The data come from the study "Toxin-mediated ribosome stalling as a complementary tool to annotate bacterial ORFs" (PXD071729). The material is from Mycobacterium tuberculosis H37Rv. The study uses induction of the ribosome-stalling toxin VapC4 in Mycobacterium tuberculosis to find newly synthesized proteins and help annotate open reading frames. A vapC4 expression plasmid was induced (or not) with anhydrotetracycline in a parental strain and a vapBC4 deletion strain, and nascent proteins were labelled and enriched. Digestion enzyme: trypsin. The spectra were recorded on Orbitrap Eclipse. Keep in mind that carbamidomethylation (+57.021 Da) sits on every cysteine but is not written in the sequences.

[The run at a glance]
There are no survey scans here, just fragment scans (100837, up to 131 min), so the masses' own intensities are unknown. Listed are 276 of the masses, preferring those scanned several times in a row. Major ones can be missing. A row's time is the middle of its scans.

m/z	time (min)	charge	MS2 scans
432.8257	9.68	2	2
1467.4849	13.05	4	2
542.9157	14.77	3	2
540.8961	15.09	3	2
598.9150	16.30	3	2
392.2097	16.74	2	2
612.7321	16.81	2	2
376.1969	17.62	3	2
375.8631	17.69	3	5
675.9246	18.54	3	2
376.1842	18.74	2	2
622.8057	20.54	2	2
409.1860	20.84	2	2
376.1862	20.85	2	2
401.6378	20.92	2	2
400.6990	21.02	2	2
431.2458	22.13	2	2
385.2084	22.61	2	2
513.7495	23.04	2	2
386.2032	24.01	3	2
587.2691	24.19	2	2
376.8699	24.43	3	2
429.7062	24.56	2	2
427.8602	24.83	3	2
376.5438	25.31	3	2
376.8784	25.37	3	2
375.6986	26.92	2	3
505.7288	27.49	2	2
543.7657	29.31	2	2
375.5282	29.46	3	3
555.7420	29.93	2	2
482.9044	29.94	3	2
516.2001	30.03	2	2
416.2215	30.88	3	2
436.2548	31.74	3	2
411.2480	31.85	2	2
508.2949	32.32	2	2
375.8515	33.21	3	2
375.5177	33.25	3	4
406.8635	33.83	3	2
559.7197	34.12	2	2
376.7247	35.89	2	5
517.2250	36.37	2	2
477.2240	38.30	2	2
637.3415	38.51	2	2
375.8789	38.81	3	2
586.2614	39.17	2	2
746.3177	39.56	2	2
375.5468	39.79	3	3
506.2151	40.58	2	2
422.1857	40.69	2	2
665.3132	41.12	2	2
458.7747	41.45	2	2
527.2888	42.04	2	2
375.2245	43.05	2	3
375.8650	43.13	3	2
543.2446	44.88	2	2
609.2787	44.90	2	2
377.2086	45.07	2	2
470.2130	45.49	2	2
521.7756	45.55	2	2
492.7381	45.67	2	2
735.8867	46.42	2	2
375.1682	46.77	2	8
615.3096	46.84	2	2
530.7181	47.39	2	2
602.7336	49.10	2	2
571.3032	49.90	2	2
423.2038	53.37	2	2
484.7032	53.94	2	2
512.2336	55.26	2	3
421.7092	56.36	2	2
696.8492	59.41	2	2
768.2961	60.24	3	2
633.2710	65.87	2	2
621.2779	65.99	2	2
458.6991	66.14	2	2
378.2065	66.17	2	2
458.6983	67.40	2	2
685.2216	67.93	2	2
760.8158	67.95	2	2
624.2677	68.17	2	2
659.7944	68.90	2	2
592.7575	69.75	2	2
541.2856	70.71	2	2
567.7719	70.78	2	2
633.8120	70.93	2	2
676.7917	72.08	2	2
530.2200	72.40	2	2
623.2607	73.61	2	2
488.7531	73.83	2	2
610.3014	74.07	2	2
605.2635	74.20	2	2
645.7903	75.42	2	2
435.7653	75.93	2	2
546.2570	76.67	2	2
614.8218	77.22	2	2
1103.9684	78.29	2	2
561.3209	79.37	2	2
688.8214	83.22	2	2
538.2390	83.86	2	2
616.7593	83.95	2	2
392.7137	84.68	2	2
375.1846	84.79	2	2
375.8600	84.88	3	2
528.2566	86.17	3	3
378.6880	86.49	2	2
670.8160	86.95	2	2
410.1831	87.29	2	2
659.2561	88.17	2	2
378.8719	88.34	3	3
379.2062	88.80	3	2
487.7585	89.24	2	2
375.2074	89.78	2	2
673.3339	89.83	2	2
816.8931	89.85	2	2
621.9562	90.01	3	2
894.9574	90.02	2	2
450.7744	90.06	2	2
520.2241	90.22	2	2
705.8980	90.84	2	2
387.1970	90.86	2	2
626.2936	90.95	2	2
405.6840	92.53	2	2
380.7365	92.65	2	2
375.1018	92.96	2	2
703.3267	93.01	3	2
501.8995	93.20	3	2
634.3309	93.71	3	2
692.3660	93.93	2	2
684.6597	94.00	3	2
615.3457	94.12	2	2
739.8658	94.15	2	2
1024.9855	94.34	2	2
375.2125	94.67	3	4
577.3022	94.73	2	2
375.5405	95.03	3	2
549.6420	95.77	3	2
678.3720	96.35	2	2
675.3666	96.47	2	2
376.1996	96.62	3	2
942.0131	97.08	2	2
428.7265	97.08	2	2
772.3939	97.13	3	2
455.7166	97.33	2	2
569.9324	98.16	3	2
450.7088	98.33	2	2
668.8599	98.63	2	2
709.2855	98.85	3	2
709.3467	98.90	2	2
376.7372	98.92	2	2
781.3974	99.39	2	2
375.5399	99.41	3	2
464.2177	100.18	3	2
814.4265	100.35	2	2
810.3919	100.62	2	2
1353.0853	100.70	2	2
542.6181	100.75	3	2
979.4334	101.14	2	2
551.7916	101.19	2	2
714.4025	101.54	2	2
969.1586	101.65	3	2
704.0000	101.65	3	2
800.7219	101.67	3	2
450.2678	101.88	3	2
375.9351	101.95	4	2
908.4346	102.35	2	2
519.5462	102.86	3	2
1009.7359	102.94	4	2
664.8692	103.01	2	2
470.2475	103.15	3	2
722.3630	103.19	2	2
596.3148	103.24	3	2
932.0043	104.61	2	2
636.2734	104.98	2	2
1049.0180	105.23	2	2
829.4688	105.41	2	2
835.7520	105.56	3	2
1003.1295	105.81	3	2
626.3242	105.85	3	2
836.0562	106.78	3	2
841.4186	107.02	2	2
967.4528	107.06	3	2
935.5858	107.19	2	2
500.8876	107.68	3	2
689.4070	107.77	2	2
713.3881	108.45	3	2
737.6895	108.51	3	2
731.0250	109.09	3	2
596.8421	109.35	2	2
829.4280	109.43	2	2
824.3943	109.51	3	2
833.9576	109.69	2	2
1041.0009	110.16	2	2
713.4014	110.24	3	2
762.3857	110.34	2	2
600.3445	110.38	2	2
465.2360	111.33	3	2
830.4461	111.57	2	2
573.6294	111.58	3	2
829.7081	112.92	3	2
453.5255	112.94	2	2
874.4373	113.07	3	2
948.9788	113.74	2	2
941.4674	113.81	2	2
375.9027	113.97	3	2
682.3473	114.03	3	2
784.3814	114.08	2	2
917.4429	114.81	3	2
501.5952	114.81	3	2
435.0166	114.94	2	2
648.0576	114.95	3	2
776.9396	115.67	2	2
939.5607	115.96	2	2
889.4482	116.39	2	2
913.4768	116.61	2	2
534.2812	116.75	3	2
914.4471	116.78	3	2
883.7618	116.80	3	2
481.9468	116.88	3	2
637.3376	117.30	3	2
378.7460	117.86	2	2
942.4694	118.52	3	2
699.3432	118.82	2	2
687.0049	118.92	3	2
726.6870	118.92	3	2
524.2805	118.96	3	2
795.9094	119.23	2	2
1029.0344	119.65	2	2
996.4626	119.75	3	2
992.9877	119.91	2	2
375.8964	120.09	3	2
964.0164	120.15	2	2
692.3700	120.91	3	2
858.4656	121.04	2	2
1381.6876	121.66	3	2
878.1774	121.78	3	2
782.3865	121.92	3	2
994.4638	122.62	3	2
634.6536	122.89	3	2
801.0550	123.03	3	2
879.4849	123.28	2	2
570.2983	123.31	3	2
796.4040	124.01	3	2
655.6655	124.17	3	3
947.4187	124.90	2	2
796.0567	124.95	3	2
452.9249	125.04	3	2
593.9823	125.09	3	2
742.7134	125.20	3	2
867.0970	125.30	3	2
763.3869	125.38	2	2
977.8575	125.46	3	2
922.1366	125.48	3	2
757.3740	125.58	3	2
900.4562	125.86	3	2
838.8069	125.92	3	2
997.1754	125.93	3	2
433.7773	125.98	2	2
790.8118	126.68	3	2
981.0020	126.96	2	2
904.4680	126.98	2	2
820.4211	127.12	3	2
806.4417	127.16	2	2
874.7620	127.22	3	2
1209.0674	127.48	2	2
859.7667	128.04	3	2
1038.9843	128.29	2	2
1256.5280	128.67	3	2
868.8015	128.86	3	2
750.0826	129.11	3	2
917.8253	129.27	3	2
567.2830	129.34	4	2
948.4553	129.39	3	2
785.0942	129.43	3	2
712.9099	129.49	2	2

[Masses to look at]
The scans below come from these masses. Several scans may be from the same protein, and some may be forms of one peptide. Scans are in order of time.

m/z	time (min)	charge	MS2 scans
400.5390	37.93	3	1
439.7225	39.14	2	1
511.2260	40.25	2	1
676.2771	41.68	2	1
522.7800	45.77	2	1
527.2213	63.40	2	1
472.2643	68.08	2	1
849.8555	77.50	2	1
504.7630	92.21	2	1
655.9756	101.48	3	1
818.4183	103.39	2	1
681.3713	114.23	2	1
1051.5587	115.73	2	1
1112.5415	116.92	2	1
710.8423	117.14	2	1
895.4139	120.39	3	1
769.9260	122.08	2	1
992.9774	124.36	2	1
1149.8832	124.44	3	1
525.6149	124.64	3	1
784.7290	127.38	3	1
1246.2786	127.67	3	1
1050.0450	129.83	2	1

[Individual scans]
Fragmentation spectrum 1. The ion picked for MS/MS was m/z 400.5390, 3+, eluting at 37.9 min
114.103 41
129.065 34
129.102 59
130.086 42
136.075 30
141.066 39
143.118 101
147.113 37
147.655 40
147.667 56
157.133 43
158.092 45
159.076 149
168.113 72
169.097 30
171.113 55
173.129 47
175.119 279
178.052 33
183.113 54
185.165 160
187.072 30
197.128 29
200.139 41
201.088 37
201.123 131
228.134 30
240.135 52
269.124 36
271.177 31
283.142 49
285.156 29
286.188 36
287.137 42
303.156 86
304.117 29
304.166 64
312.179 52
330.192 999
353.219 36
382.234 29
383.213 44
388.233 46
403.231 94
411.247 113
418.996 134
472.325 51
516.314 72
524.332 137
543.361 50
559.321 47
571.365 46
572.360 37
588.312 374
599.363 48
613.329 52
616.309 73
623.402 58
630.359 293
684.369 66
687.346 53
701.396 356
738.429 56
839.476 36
Match: DASSTDVIVHR
How sure: confident, 99%
From: Dioxygenase (Rv0913c, I6Y551)
Marked peaks: y1 175.119 | y2 312.179 | y3 411.247 | y4 524.332 | y5 623.402 | y6 738.429 | y7 839.476 | b2 187.072 | y1-NH3 158.092 | a2 159.076
Another precursor seems to contribute: VANLVER/2 at m/z 400.74, with b2 171.113 | b3 285.156 | y3 403.231 | y4 516.314 | y5 630.359 | y6 701.396

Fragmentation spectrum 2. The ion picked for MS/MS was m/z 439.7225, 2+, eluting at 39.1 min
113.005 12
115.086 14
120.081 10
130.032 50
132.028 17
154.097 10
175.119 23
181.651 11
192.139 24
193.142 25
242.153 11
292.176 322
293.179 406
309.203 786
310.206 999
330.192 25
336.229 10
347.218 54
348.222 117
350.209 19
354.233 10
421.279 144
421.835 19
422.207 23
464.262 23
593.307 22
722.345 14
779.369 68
Match: VGEEAAFR
How sure: probable, 90%
From: Probable cob(I)alamin adenosyltransferase CobO (Corrinoid adenosyltransferase) (Corrinoid adotransferase activity) (cobO, I6Y1V6)
Marked peaks: y1 175.119 | y4 464.262 | y5 593.307 | y6 722.345 | y7 779.369 | immonium F 120.081

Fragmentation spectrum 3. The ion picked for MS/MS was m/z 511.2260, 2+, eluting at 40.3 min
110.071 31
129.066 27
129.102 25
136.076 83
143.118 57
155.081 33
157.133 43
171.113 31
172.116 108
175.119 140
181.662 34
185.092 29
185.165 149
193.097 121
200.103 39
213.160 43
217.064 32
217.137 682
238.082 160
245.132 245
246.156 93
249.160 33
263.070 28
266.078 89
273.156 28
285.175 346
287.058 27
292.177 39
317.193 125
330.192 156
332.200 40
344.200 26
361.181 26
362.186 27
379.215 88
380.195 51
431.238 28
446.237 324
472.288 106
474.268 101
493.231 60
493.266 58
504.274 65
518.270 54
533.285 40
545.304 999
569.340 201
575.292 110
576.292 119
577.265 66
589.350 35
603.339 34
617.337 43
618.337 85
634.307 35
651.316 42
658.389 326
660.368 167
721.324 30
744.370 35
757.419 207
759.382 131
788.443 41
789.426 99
Match: M[Oxidation]DPEQMVR
How sure: probable, 90%
From: Glucose-1-phosphate adenylyltransferase (glgC, P9WN43)
Marked peaks: y1 175.119 | y4 533.285 | y6 759.382 | y6++ 380.195 | b2 263.070

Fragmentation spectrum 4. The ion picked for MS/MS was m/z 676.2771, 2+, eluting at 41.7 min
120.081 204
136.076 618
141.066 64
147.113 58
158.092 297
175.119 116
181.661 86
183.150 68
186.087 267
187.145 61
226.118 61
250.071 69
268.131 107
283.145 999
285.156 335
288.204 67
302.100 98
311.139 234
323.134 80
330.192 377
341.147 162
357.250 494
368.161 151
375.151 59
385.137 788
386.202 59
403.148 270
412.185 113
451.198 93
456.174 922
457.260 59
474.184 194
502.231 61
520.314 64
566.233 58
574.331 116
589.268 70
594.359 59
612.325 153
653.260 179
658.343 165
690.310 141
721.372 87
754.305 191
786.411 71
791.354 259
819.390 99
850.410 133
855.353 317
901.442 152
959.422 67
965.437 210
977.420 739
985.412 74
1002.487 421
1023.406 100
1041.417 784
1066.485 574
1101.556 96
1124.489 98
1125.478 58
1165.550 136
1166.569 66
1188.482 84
Match: YFGETTSDEM[Oxidation]R
How sure: confident, 99%
From: Phosphoribosylformylglycinamidine synthase subunit PurL (purL, P9WHL7)
Marked peaks: y1 175.119 | y3 451.198 | y5 653.260 | y6 754.305 | y7 855.353 | y9 1041.417 | y10 1188.482 | b2 311.139 | b3 368.161 | y1-NH3 158.092 | y6-CH4SO 690.310 | y7-CH4SO 791.354 | y9-CH4SO 977.420 | y9-H2O 1023.406 | y10-CH4SO 1124.489 | a2 283.145 | immonium F 120.081 | immonium Y 136.076
Another precursor seems to contribute: NAVTDEM[Oxidation]SAQLR/2 at m/z 675.82, with b2 186.087 | b3 285.156 | y2 288.204 | b4 386.202 | y5 574.331 | y7 850.410 | y8 965.437 | y9 1066.485 | y10 1165.550

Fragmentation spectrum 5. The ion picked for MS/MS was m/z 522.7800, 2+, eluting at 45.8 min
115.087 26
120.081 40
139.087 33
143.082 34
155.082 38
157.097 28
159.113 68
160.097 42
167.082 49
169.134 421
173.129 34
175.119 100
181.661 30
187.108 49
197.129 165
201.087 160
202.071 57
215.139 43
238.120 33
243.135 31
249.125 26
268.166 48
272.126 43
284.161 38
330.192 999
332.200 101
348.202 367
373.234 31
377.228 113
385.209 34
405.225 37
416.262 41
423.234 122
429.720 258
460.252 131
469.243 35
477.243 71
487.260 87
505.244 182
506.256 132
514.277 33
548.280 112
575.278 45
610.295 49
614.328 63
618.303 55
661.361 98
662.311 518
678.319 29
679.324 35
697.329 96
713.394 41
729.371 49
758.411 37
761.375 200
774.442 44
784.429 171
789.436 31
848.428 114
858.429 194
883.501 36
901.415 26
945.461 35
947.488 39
Match: PVAVM[Oxidation]DQLR
How sure: likely, 80%
From: Phosphoribosylformylglycinamidine synthase subunit PurL (purL, P9WHL7), if the peptide is right
Marked peaks: y1 175.119 | y3 416.262 | y5 678.319 | y7 848.428 | y8 947.488 | b2 197.129 | b3 268.166 | b5 514.277 | y5-CH4SO 614.328 | y6-CH4SO 713.394 | y7-CH4SO 784.429 | y8-CH4SO 883.501 | a2 169.134

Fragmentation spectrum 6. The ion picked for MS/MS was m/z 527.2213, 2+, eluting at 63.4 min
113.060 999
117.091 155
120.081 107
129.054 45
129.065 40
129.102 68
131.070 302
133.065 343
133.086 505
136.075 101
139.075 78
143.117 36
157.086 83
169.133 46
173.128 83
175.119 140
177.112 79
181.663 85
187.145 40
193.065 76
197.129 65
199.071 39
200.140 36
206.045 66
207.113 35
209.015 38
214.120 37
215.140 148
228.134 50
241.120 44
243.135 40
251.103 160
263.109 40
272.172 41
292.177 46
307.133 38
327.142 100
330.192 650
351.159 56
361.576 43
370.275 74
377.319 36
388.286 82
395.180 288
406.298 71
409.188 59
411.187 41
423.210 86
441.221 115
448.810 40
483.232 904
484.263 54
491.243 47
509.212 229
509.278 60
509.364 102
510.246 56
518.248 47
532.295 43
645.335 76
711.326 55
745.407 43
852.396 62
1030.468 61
Match: unknown

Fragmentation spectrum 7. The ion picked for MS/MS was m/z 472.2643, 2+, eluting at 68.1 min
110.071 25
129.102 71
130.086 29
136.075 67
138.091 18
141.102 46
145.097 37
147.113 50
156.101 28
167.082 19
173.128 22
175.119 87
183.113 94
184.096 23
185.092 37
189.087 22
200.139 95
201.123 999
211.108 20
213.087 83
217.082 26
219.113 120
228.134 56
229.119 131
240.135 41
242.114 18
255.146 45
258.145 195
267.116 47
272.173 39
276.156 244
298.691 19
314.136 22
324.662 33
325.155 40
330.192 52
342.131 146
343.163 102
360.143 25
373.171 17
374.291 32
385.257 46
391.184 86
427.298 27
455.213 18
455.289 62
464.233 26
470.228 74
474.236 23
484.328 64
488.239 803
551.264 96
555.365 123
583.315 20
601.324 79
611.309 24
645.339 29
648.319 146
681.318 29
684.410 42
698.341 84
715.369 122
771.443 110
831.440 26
Match: ATSEAVLPR
How sure: probable, 90%
From: Phosphoribosylformylglycinamidine synthase subunit PurL (purL, P9WHL7)
Marked peaks: y1 175.119 | y2 272.173 | y3 385.257 | y4 484.328 | y5 555.365 | y6 684.410 | y7 771.443 | y2-NH3 255.146 | b3-H2O 242.114 | a2 145.097
Another precursor seems to contribute: DLNIPDEK/2 at m/z 472.24, with y1 147.113 | b2 229.119 | y2 276.156 | b3 343.163 | y3 391.184 | y4 488.239 | y5 601.324 | y6 715.369

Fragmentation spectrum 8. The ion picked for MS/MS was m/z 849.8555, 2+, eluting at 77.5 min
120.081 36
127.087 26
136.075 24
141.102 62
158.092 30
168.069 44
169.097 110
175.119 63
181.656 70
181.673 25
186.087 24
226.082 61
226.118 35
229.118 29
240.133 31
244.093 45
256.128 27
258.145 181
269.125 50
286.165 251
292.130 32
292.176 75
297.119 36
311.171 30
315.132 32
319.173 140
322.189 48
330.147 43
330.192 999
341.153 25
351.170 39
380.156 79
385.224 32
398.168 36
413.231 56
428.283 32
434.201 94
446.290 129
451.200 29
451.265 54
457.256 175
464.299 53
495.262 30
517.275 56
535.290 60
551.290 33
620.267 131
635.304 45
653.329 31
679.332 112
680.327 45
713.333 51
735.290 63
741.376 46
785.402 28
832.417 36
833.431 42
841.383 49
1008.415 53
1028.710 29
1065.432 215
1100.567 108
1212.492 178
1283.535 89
Match: ENATAFGCIDADDSGR
How sure: confident, 99%
From: Glucose-1-phosphate adenylyltransferase (glgC, P9WN43)
Marked peaks: y1 175.119 | y3 319.173 | y4 434.201 | y6 620.267 | y7 735.290 | y9 1008.415 | y10 1065.432 | y11 1212.492 | y12 1283.535 | b2 244.093 | b3 315.132 | y1-NH3 158.092 | b2-H2O 226.082 | b3-H2O 297.119 | b4-H2O 398.168 | immonium F 120.081

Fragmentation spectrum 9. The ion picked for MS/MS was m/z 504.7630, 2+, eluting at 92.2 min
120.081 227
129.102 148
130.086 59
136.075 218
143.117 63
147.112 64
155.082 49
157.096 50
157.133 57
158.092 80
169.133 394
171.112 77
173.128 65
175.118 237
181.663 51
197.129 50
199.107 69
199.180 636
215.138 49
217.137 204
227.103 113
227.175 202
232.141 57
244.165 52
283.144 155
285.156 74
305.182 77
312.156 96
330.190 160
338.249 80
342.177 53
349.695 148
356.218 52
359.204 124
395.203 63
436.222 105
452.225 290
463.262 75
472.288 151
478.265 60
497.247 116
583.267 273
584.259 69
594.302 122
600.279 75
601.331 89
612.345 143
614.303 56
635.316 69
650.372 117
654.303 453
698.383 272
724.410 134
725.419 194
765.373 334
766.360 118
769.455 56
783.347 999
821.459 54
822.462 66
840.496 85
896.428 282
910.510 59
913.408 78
Match: FYPEIPSR
How sure: confident, 99%
From: Dioxygenase (Rv0913c, I6Y551)
Marked peaks: y1 175.118 | y3 359.204 | y4 472.288 | y5 601.331 | y6 698.383 | y6++ 349.695 | y1-NH3 158.092 | y3-NH3 342.177 | a2 283.144 | immonium F 120.081 | immonium Y 136.075

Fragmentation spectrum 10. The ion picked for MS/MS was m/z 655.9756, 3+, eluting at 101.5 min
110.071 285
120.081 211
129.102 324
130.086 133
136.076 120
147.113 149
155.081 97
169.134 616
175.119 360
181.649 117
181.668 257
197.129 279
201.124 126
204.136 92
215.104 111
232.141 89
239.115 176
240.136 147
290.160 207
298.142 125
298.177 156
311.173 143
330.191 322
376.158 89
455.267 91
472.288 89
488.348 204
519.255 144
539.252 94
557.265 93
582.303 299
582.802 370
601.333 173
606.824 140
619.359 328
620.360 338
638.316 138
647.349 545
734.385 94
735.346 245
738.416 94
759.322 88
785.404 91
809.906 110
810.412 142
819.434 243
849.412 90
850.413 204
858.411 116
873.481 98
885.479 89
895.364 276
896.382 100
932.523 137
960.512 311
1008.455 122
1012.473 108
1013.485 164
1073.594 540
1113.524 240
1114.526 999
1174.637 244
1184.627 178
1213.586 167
Match: AKEMTPAEVLCSESQER with an M+1 precursor
How sure: likely, 80%
From: Phosphoribosylformylglycinamidine synthase subunit PurL (purL, P9WHL7), if the peptide is right
Marked peaks: y1 175.119 | y4 519.255 | y6 735.346 | y7 895.364 | y8 1008.455 | b8 858.411 | b3-H2O 311.173 | b11-NH3 1213.586

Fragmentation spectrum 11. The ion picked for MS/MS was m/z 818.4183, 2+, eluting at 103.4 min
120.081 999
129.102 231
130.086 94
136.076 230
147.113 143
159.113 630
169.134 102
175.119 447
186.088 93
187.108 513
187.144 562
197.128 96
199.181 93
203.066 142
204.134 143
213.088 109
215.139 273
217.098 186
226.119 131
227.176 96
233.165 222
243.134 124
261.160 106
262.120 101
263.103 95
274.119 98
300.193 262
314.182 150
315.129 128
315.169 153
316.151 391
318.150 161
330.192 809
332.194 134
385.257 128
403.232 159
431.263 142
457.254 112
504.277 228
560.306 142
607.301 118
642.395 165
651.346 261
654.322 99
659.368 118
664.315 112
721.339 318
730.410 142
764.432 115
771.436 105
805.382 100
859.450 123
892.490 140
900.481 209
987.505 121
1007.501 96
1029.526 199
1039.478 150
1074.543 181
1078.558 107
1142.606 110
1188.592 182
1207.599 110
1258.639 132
Match: none found
Some peaks fit a peptide that may have been co-isolated: TIYDLEEEGVTPLR/2 at m/z 817.92, with y1 175.119 | b2 215.139 | y3 385.257 | y6 642.395 | y7 771.436 | y8 900.481 | y9 1029.526 | y10 1142.606

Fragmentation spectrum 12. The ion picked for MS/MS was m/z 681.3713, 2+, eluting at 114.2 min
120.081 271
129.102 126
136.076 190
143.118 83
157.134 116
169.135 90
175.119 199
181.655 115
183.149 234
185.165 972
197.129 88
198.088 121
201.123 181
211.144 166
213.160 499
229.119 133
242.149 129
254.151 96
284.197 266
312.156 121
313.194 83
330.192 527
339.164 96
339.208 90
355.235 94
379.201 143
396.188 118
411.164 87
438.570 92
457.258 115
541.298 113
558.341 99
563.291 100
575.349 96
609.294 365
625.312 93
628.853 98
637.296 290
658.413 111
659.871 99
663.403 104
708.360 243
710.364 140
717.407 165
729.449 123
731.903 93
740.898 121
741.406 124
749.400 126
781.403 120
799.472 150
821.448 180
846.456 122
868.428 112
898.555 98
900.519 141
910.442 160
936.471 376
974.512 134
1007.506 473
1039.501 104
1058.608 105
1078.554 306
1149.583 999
Match: LVAAADLVTEMTK
How sure: confident, 99%
From: Probable cob(I)alamin adenosyltransferase CobO (Corrinoid adenosyltransferase) (Corrinoid adotransferase activity) (cobO, I6Y1V6)
Marked peaks: y3 379.201 | y5 609.294 | y6 708.360 | y7 821.448 | y8 936.471 | y9 1007.506 | y10 1078.554 | y11 1149.583 | b2 213.160 | b3 284.197 | b4 355.235 | b6 541.298 | y1-H2O 129.102 | a2 185.165 | internal VT 201.123 | internal DL 229.119 | internal VAA 242.149

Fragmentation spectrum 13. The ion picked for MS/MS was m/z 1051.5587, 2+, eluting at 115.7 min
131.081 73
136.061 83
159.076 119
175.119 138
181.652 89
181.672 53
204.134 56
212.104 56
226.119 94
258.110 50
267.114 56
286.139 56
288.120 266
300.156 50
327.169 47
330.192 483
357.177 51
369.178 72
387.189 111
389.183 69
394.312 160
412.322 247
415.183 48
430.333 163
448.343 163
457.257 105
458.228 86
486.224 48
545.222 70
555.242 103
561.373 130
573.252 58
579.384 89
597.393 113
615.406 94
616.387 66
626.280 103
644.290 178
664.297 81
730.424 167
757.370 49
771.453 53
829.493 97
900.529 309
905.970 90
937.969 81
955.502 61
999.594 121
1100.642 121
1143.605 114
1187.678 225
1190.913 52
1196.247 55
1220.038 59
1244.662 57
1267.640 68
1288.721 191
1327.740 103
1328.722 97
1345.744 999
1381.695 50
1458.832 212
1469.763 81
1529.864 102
Match: SAEVADAIGTSTVAVNSLLQR
How sure: confident, 99%
From: ECF RNA polymerase sigma factor SigG (sigG, P9WGG5)
Marked peaks: y1 175.119 | y5 616.387 | y6 730.424 | y7 829.493 | y8 900.529 | y9 999.594 | y10 1100.642 | y11 1187.678 | y12 1288.721 | y13 1345.744 | y14 1458.832 | y15 1529.864 | b2 159.076 | b3 288.120 | b4 387.189 | b5 458.228 | b6 573.252 | b7 644.290 | b8 757.370 | y13-H2O 1327.740 | y13-NH3 1328.722 | b4-H2O 369.178 | b6-H2O 555.242 | b7-H2O 626.280 | a2 131.081 | internal ADA 258.110 | internal VAD 286.139 | internal AEV 300.156 | internal VADA 357.177 | internal EVAD 415.183

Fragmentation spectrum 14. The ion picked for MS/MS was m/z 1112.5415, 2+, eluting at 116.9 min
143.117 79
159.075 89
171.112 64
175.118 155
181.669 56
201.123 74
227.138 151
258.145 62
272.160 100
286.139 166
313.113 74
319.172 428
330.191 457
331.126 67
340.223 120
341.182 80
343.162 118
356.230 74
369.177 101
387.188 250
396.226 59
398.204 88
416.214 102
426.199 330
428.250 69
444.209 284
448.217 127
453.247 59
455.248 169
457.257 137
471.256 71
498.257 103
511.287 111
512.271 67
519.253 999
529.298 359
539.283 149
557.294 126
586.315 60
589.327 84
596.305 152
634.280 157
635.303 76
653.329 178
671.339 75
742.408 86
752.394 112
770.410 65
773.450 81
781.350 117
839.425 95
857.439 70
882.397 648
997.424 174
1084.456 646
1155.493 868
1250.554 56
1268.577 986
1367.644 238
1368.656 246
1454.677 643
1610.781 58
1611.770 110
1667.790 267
Match: TGLDGIGGVSVLASDTFDAEGSR
How sure: confident, 99%
From: Phosphoribosylformylglycinamidine synthase subunit PurL (purL, P9WHL7)
Marked peaks: y1 175.118 | y3 319.172 | y4 448.217 | y5 519.253 | y6 634.280 | y7 781.350 | y8 882.397 | y9 997.424 | y10 1084.456 | y11 1155.493 | y12 1268.577 | y13 1367.644 | y14 1454.677 | y16 1610.781 | y17 1667.790 | b2 159.075 | b3 272.160 | b4 387.188 | b5 444.209 | b6 557.294 | b8 671.339 | b9 770.410 | b10 857.439 | b4-H2O 369.177 | b5-H2O 426.199 | b6-H2O 539.283 | b7-H2O 596.305 | b8-H2O 653.329 | b9-H2O 752.394 | b10-H2O 839.425 | a5 416.214 | a6 529.298 | a9 742.408 | internal GL-CO 143.117 | internal GL 171.112 | internal GLD 286.139 | internal GLDG 343.162 | y13 isotope 1368.656

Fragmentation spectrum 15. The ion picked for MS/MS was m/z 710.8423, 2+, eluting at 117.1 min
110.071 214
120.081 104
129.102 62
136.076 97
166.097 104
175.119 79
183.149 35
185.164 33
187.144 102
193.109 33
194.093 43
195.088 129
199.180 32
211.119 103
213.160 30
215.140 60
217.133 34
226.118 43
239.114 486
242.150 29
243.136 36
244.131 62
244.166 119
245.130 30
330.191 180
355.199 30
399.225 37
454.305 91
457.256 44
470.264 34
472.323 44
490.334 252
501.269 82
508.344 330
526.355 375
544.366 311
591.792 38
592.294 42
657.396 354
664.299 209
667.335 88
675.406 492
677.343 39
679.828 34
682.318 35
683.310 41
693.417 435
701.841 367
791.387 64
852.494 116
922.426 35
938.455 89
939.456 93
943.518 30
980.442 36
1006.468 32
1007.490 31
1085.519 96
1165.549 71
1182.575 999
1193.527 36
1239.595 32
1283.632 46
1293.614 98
Match: none found

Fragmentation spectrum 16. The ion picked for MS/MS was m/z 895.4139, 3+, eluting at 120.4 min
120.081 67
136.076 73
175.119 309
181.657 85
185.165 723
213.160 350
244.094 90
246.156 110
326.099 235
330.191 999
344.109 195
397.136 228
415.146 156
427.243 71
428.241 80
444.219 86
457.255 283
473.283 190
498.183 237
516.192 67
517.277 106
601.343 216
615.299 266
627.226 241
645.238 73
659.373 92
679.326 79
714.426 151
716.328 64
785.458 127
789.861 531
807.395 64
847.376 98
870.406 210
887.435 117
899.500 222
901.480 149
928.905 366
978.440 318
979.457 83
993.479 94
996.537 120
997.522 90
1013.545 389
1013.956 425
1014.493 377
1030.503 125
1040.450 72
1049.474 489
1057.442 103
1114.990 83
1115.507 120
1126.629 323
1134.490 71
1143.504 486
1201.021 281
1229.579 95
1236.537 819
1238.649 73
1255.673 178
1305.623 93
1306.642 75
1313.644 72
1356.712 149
Match: LVADGMAAVYDFSDNEVPGATDRDR
How sure: confident, 99%
From: Glucose-1-phosphate adenylyltransferase (glgC, P9WN43)
Marked peaks: y1 175.119 | y8 887.435 | y8++ 444.219 | y11 1229.579 | y11++ 615.299 | y13++ 716.328 | y14++ 789.861 | y15++ 847.376 | y16++ 928.905 | y17++ 978.440 | y18++ 1013.956 | y19++ 1049.474 | y20++ 1114.990 | y21++ 1143.504 | y22++ 1201.021 | y23++ 1236.537 | b2 213.160 | y3-H2O 428.241 | y8-NH3 870.406 | y21-H2O++ 1134.490 | a2 185.165 | internal NE 244.094 | immonium F 120.081 | immonium Y 136.076

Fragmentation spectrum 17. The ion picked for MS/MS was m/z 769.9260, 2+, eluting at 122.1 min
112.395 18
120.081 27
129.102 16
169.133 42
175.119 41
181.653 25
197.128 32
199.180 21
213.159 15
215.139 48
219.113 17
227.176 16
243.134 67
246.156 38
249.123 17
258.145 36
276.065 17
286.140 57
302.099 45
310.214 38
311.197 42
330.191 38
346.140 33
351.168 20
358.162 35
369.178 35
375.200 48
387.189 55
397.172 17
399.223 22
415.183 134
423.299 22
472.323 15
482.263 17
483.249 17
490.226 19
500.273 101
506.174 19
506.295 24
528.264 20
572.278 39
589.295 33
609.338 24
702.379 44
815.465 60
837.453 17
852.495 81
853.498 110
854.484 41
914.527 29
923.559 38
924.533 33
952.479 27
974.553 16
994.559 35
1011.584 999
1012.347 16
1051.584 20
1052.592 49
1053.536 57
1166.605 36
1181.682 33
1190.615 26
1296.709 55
Match: IEDGIPVLLVDEAR
How sure: confident, 99%
From: UPF0434 protein Rv1684 (Rv1684, O33186)
Marked peaks: y1 175.119 | y2 246.156 | y3 375.200 | y4 490.226 | y5 589.295 | y6 702.379 | y7 815.465 | y8 914.527 | y9 1011.584 | y9++ 506.295 | y11 1181.682 | y12 1296.709 | b2 243.134 | b3 358.162 | b4 415.183 | b5 528.264 | y9-NH3 994.559 | b4-H2O 397.172 | a2 215.139 | a4 387.189 | a5 500.273 | internal PV-CO 169.133 | internal PV 197.128 | internal VL 213.159 | internal DGI 286.140 | internal EDG 302.099 | internal IPV 310.214 | internal IPVL 423.299
Another precursor seems to contribute: LLM[Oxidation]LTDIDGLYTR/2 at m/z 770.41, with b2 227.176 | y5 609.338 | y7 837.453 | y8 952.479 | y10 1166.605

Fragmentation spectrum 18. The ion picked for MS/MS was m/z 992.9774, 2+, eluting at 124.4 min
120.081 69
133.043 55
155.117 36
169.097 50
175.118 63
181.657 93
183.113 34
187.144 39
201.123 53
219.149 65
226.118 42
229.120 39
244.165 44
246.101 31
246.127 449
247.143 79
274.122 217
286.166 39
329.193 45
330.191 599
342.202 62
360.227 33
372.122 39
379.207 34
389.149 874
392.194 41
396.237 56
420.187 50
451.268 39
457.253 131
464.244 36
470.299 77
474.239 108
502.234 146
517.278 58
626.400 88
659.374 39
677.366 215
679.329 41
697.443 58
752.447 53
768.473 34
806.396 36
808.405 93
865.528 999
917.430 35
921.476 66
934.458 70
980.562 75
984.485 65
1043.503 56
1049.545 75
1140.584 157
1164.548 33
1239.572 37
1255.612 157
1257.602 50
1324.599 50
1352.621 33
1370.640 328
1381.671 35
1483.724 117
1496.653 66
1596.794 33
Match: CLDLLDDCDPAARPALGL
How sure: confident, 99%
From: Conserved protein (Rv0360c, O06310)
Marked peaks: y5 470.299 | y6 626.400 | y7 697.443 | y8 768.473 | y9 865.528 | y10 980.562 | y11 1140.584 | y12 1255.612 | y13 1370.640 | y14 1483.724 | b2 274.122 | b3 389.149 | b4 502.234 | y13-H2O 1352.621 | a1 133.043 | a2 246.127 | a4 474.239 | internal PA 169.097 | internal LD-CO 201.123 | internal LD 229.120 | internal LDL 342.202 | internal PAAR 396.237
Another precursor seems to contribute: VFIMGDCDQLMPEYLR/2 at m/z 993.96, with y1 175.118 | b2 247.143 | b3 360.227 | y3 451.268 | y5 677.366 | y6 808.405 | y8 1049.545 | y10 1324.599 | y12 1496.653

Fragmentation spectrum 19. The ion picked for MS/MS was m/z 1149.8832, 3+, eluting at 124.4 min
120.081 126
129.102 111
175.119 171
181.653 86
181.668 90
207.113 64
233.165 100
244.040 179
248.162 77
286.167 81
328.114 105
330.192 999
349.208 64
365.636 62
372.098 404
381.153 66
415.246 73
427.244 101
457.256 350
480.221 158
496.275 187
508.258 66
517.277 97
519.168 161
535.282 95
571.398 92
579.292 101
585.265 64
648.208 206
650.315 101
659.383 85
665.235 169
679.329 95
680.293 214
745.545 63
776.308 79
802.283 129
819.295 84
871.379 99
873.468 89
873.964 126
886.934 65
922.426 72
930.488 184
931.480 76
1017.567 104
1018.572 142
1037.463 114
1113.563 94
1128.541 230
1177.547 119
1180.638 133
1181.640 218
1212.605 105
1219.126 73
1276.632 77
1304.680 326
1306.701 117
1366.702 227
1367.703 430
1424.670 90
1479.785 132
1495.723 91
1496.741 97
Match: SFVEKPLEPPGTPDDPDTTFVSM[Oxidation]GNYIFTTK with an M+1 precursor
How sure: possible, 60%
From: Glucose-1-phosphate adenylyltransferase (glgC, P9WN43), if the peptide is right
Marked peaks: y2 248.162 | y3 349.208 | y4 496.275 | y10 1177.547 | y11 1276.632 | b8 930.488 | b11 1181.640 | y1-H2O 129.102 | y10-CH4SO 1113.563 | a2 207.113 | immonium F 120.081

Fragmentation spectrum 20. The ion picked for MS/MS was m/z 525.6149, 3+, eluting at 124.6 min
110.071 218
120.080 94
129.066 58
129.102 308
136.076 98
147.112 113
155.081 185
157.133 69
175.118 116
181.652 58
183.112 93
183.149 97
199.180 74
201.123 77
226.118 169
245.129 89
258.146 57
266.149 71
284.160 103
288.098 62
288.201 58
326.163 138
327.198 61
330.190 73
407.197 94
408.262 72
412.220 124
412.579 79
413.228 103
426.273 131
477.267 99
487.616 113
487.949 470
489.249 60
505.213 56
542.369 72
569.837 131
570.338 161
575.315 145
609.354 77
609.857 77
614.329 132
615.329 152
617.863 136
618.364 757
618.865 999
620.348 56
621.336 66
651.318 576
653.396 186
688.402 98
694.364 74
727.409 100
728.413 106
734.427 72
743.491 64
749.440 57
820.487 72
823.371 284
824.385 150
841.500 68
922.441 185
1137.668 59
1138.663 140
Match: KLPSVQVGDPFMEK
How sure: probable, 90%
From: Phosphoribosylformylglycinamidine synthase subunit PurL (purL, P9WHL7)
Marked peaks: y1 147.112 | y3 407.197 | y5 651.318 | y5++ 326.163 | y7 823.371 | y8 922.441 | b4 426.273 | b6 653.396 | b6++ 327.198 | y1-H2O 129.102 | y2-H2O 258.146 | b4-H2O 408.262 | internal PSV-H2O 266.149 | internal PSV 284.160 | internal PSVQ 412.220 | internal PFME 505.213 | immonium F 120.080
Another precursor seems to contribute: IPGAPPSLLLHTTGAK/3 at m/z 524.98, with y5 477.267 | y6 614.329 | y7 727.409 | y11 1137.668

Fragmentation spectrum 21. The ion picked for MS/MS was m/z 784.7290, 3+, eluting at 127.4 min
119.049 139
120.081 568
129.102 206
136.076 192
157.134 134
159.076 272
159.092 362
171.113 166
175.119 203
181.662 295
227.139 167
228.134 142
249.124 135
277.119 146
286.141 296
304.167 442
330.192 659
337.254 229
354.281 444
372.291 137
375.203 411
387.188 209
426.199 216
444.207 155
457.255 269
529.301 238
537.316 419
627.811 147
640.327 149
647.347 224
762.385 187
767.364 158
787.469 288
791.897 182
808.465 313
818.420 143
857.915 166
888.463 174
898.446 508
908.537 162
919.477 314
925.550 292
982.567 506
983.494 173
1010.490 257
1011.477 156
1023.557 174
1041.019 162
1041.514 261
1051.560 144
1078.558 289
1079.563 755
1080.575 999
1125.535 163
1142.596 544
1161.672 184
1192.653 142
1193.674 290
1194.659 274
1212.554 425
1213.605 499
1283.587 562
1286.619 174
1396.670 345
Against scan 14, the neutral mass is about 128.10 Da heavier. Recurring here: scan 14's b2, b4 and b5. Shifted by that mass: that scan's y5 to 647.347 (y6 here), y6 to 762.385 (y7 here), y8 to 1010.490 (y9 here), y9 to 1125.535 (y10 here), y10 to 1212.554 (y11 here).
Match: TGLDGIGGVSVLASDTFDAEGSRK
How sure: confident, 99%
From: Phosphoribosylformylglycinamidine synthase subunit PurL (purL, P9WHL7)
Marked peaks: y6 647.347 | y7 762.385 | y9 1010.490 | y10 1125.535 | y11 1212.554 | y12 1283.587 | y13 1396.670 | y15++ 791.897 | y18++ 898.446 | y20++ 983.494 | y21++ 1041.019 | b2 159.076 | b4 387.188 | b5 444.207 | y1-H2O 129.102 | b5-H2O 426.199 | b12-H2O 1051.560 | internal GIG 228.134 | internal GLD 286.141 | immonium F 120.081 | y21++ isotope 1041.514

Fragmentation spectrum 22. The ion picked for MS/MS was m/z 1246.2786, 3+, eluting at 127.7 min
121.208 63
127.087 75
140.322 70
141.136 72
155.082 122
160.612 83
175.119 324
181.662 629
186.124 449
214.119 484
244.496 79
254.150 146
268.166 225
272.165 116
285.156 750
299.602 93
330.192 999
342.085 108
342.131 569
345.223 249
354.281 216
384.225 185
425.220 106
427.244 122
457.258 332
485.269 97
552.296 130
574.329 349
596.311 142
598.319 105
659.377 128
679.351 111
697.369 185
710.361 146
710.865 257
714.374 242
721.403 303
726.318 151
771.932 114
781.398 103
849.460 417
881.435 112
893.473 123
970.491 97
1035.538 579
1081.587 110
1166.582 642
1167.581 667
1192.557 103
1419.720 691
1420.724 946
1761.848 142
Match: NVAVTGATPVAVTNCLNFGSPEDPGVMWQFTQAVR with an M+3 precursor
How sure: probable, 85%
From: Phosphoribosylformylglycinamidine synthase subunit PurL (purL, P9WHL7)
Marked peaks: y1 175.119 | y3 345.223 | y5 574.329 | y6 721.403 | y7 849.460 | y8 1035.538 | y9 1166.582 | y12 1419.720 | y12++ 710.361 | b2 214.119 | b3 285.156 | b4 384.225 | b5 485.269 | b8 714.374 | b7-NH3 596.311 | b10-NH3 893.473 | a2 186.124 | internal PG-CO 127.087 | internal PG 155.082 | internal PGV 254.150 | internal PVA 268.166 | internal PED 342.131 | y12++ isotope 710.865 | y9 isotope 1167.581 | y12 isotope 1420.724

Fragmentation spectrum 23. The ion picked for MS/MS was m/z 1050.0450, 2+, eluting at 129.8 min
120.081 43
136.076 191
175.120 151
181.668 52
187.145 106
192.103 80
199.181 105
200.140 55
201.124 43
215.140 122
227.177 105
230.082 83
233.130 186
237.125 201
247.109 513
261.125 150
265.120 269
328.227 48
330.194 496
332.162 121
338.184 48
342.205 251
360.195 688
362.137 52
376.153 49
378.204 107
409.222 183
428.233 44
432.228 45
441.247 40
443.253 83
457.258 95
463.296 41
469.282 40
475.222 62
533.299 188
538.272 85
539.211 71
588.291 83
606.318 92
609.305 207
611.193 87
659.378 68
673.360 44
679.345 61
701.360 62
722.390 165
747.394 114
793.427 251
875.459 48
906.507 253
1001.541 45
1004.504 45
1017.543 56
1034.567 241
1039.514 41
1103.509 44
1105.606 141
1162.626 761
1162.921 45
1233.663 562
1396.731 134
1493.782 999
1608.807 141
Match: YTLLDPYAGAQLALAEAYR
How sure: confident, 99%
From: Phosphoribosylformylglycinamidine synthase subunit PurL (purL, P9WHL7)
Marked peaks: y1 175.120 | y2 338.184 | y3 409.222 | y5 609.305 | y6 722.390 | y7 793.427 | y8 906.507 | y9 1034.567 | y10 1105.606 | y11 1162.626 | y12 1233.663 | y13 1396.731 | y14 1493.782 | y14++ 747.394 | y15 1608.807 | b2 265.120 | b3 378.204 | b5 606.318 | y9-NH3 1017.543 | b2-H2O 247.109 | b3-H2O 360.195 | a2 237.125 | internal TL-CO 187.145 | internal LL-CO 199.181 | internal TL 215.140 | internal LL 227.177 | internal PY-CO 233.130 | internal PY 261.125 | internal TLL 328.227 | internal PYA 332.162 | internal LLD 342.205 | internal DPY 376.153 | internal TLLD 443.253 | immonium Y 136.076

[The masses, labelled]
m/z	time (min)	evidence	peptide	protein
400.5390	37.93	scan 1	DASSTDVIVHR	Dioxygenase (I6Y551)
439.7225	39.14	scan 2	VGEEAAFR	cobO
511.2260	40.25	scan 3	M[Oxidation]DPEQMVR	glgC
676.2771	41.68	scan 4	YFGETTSDEM[Oxidation]R	purL
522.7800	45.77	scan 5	PVAVM[Oxidation]DQLR (uncertain)	purL, if the peptide is right
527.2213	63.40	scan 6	no label	-
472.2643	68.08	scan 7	ATSEAVLPR	purL
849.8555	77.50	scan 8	ENATAFGCIDADDSGR	glgC
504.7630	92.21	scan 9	FYPEIPSR	Dioxygenase (I6Y551)
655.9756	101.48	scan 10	AKEMTPAEVLCSESQER with an M+1 precursor (uncertain)	purL, if the peptide is right
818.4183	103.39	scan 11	no label	-
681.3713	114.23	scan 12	LVAAADLVTEMTK	cobO
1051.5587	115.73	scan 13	SAEVADAIGTSTVAVNSLLQR	sigG
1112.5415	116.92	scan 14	TGLDGIGGVSVLASDTFDAEGSR	purL
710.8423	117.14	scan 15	no label	-
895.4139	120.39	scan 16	LVADGMAAVYDFSDNEVPGATDRDR	glgC
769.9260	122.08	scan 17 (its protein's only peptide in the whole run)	IEDGIPVLLVDEAR	UPF0434 protein Rv1684 (O33186) (rests on one peptide)
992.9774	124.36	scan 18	CLDLLDDCDPAARPALGL	Conserved protein (O06310)
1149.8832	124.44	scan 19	SFVEKPLEPPGTPDDPDTTFVSM[Oxidation]GNYIFTTK with an M+1 precursor (uncertain)	glgC, if the peptide is right
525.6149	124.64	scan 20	KLPSVQVGDPFMEK	purL
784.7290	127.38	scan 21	TGLDGIGGVSVLASDTFDAEGSRK	purL
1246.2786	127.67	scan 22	NVAVTGATPVAVTNCLNFGSPEDPGVMWQFTQAVR with an M+3 precursor	purL
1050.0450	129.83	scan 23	YTLLDPYAGAQLALAEAYR	purL

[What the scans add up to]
- Scans 1 and 9: 2 peptides of Dioxygenase (Rv0913c, I6Y551). These scans cover residues 134-144 and 266-273 of its 502 residues.
- Scans 2 and 12: 2 peptides of Probable cob(I)alamin adenosyltransferase CobO (Corrinoid adenosyltransferase) (Corrinoid adotransferase activity) (cobO, I6Y1V6). These scans cover residues 66-73 and 178-190 of its 207 residues.
- Scans 3, 8 and 16: 3 peptides of Glucose-1-phosphate adenylyltransferase (glgC, P9WN43). These scans cover residues 132-139, 158-173 and 233-257 of its 404 residues. Scan 19 may belong here too.
- Scans 4, 7, 14, 20, 21, 22 and 23: 7 peptides of Phosphoribosylformylglycinamidine synthase subunit PurL (purL, P9WHL7). These scans cover residues 78-88, 235-272, 492-545 and 755-763 of its 766 residues. Scans 5 and 10 may belong here too.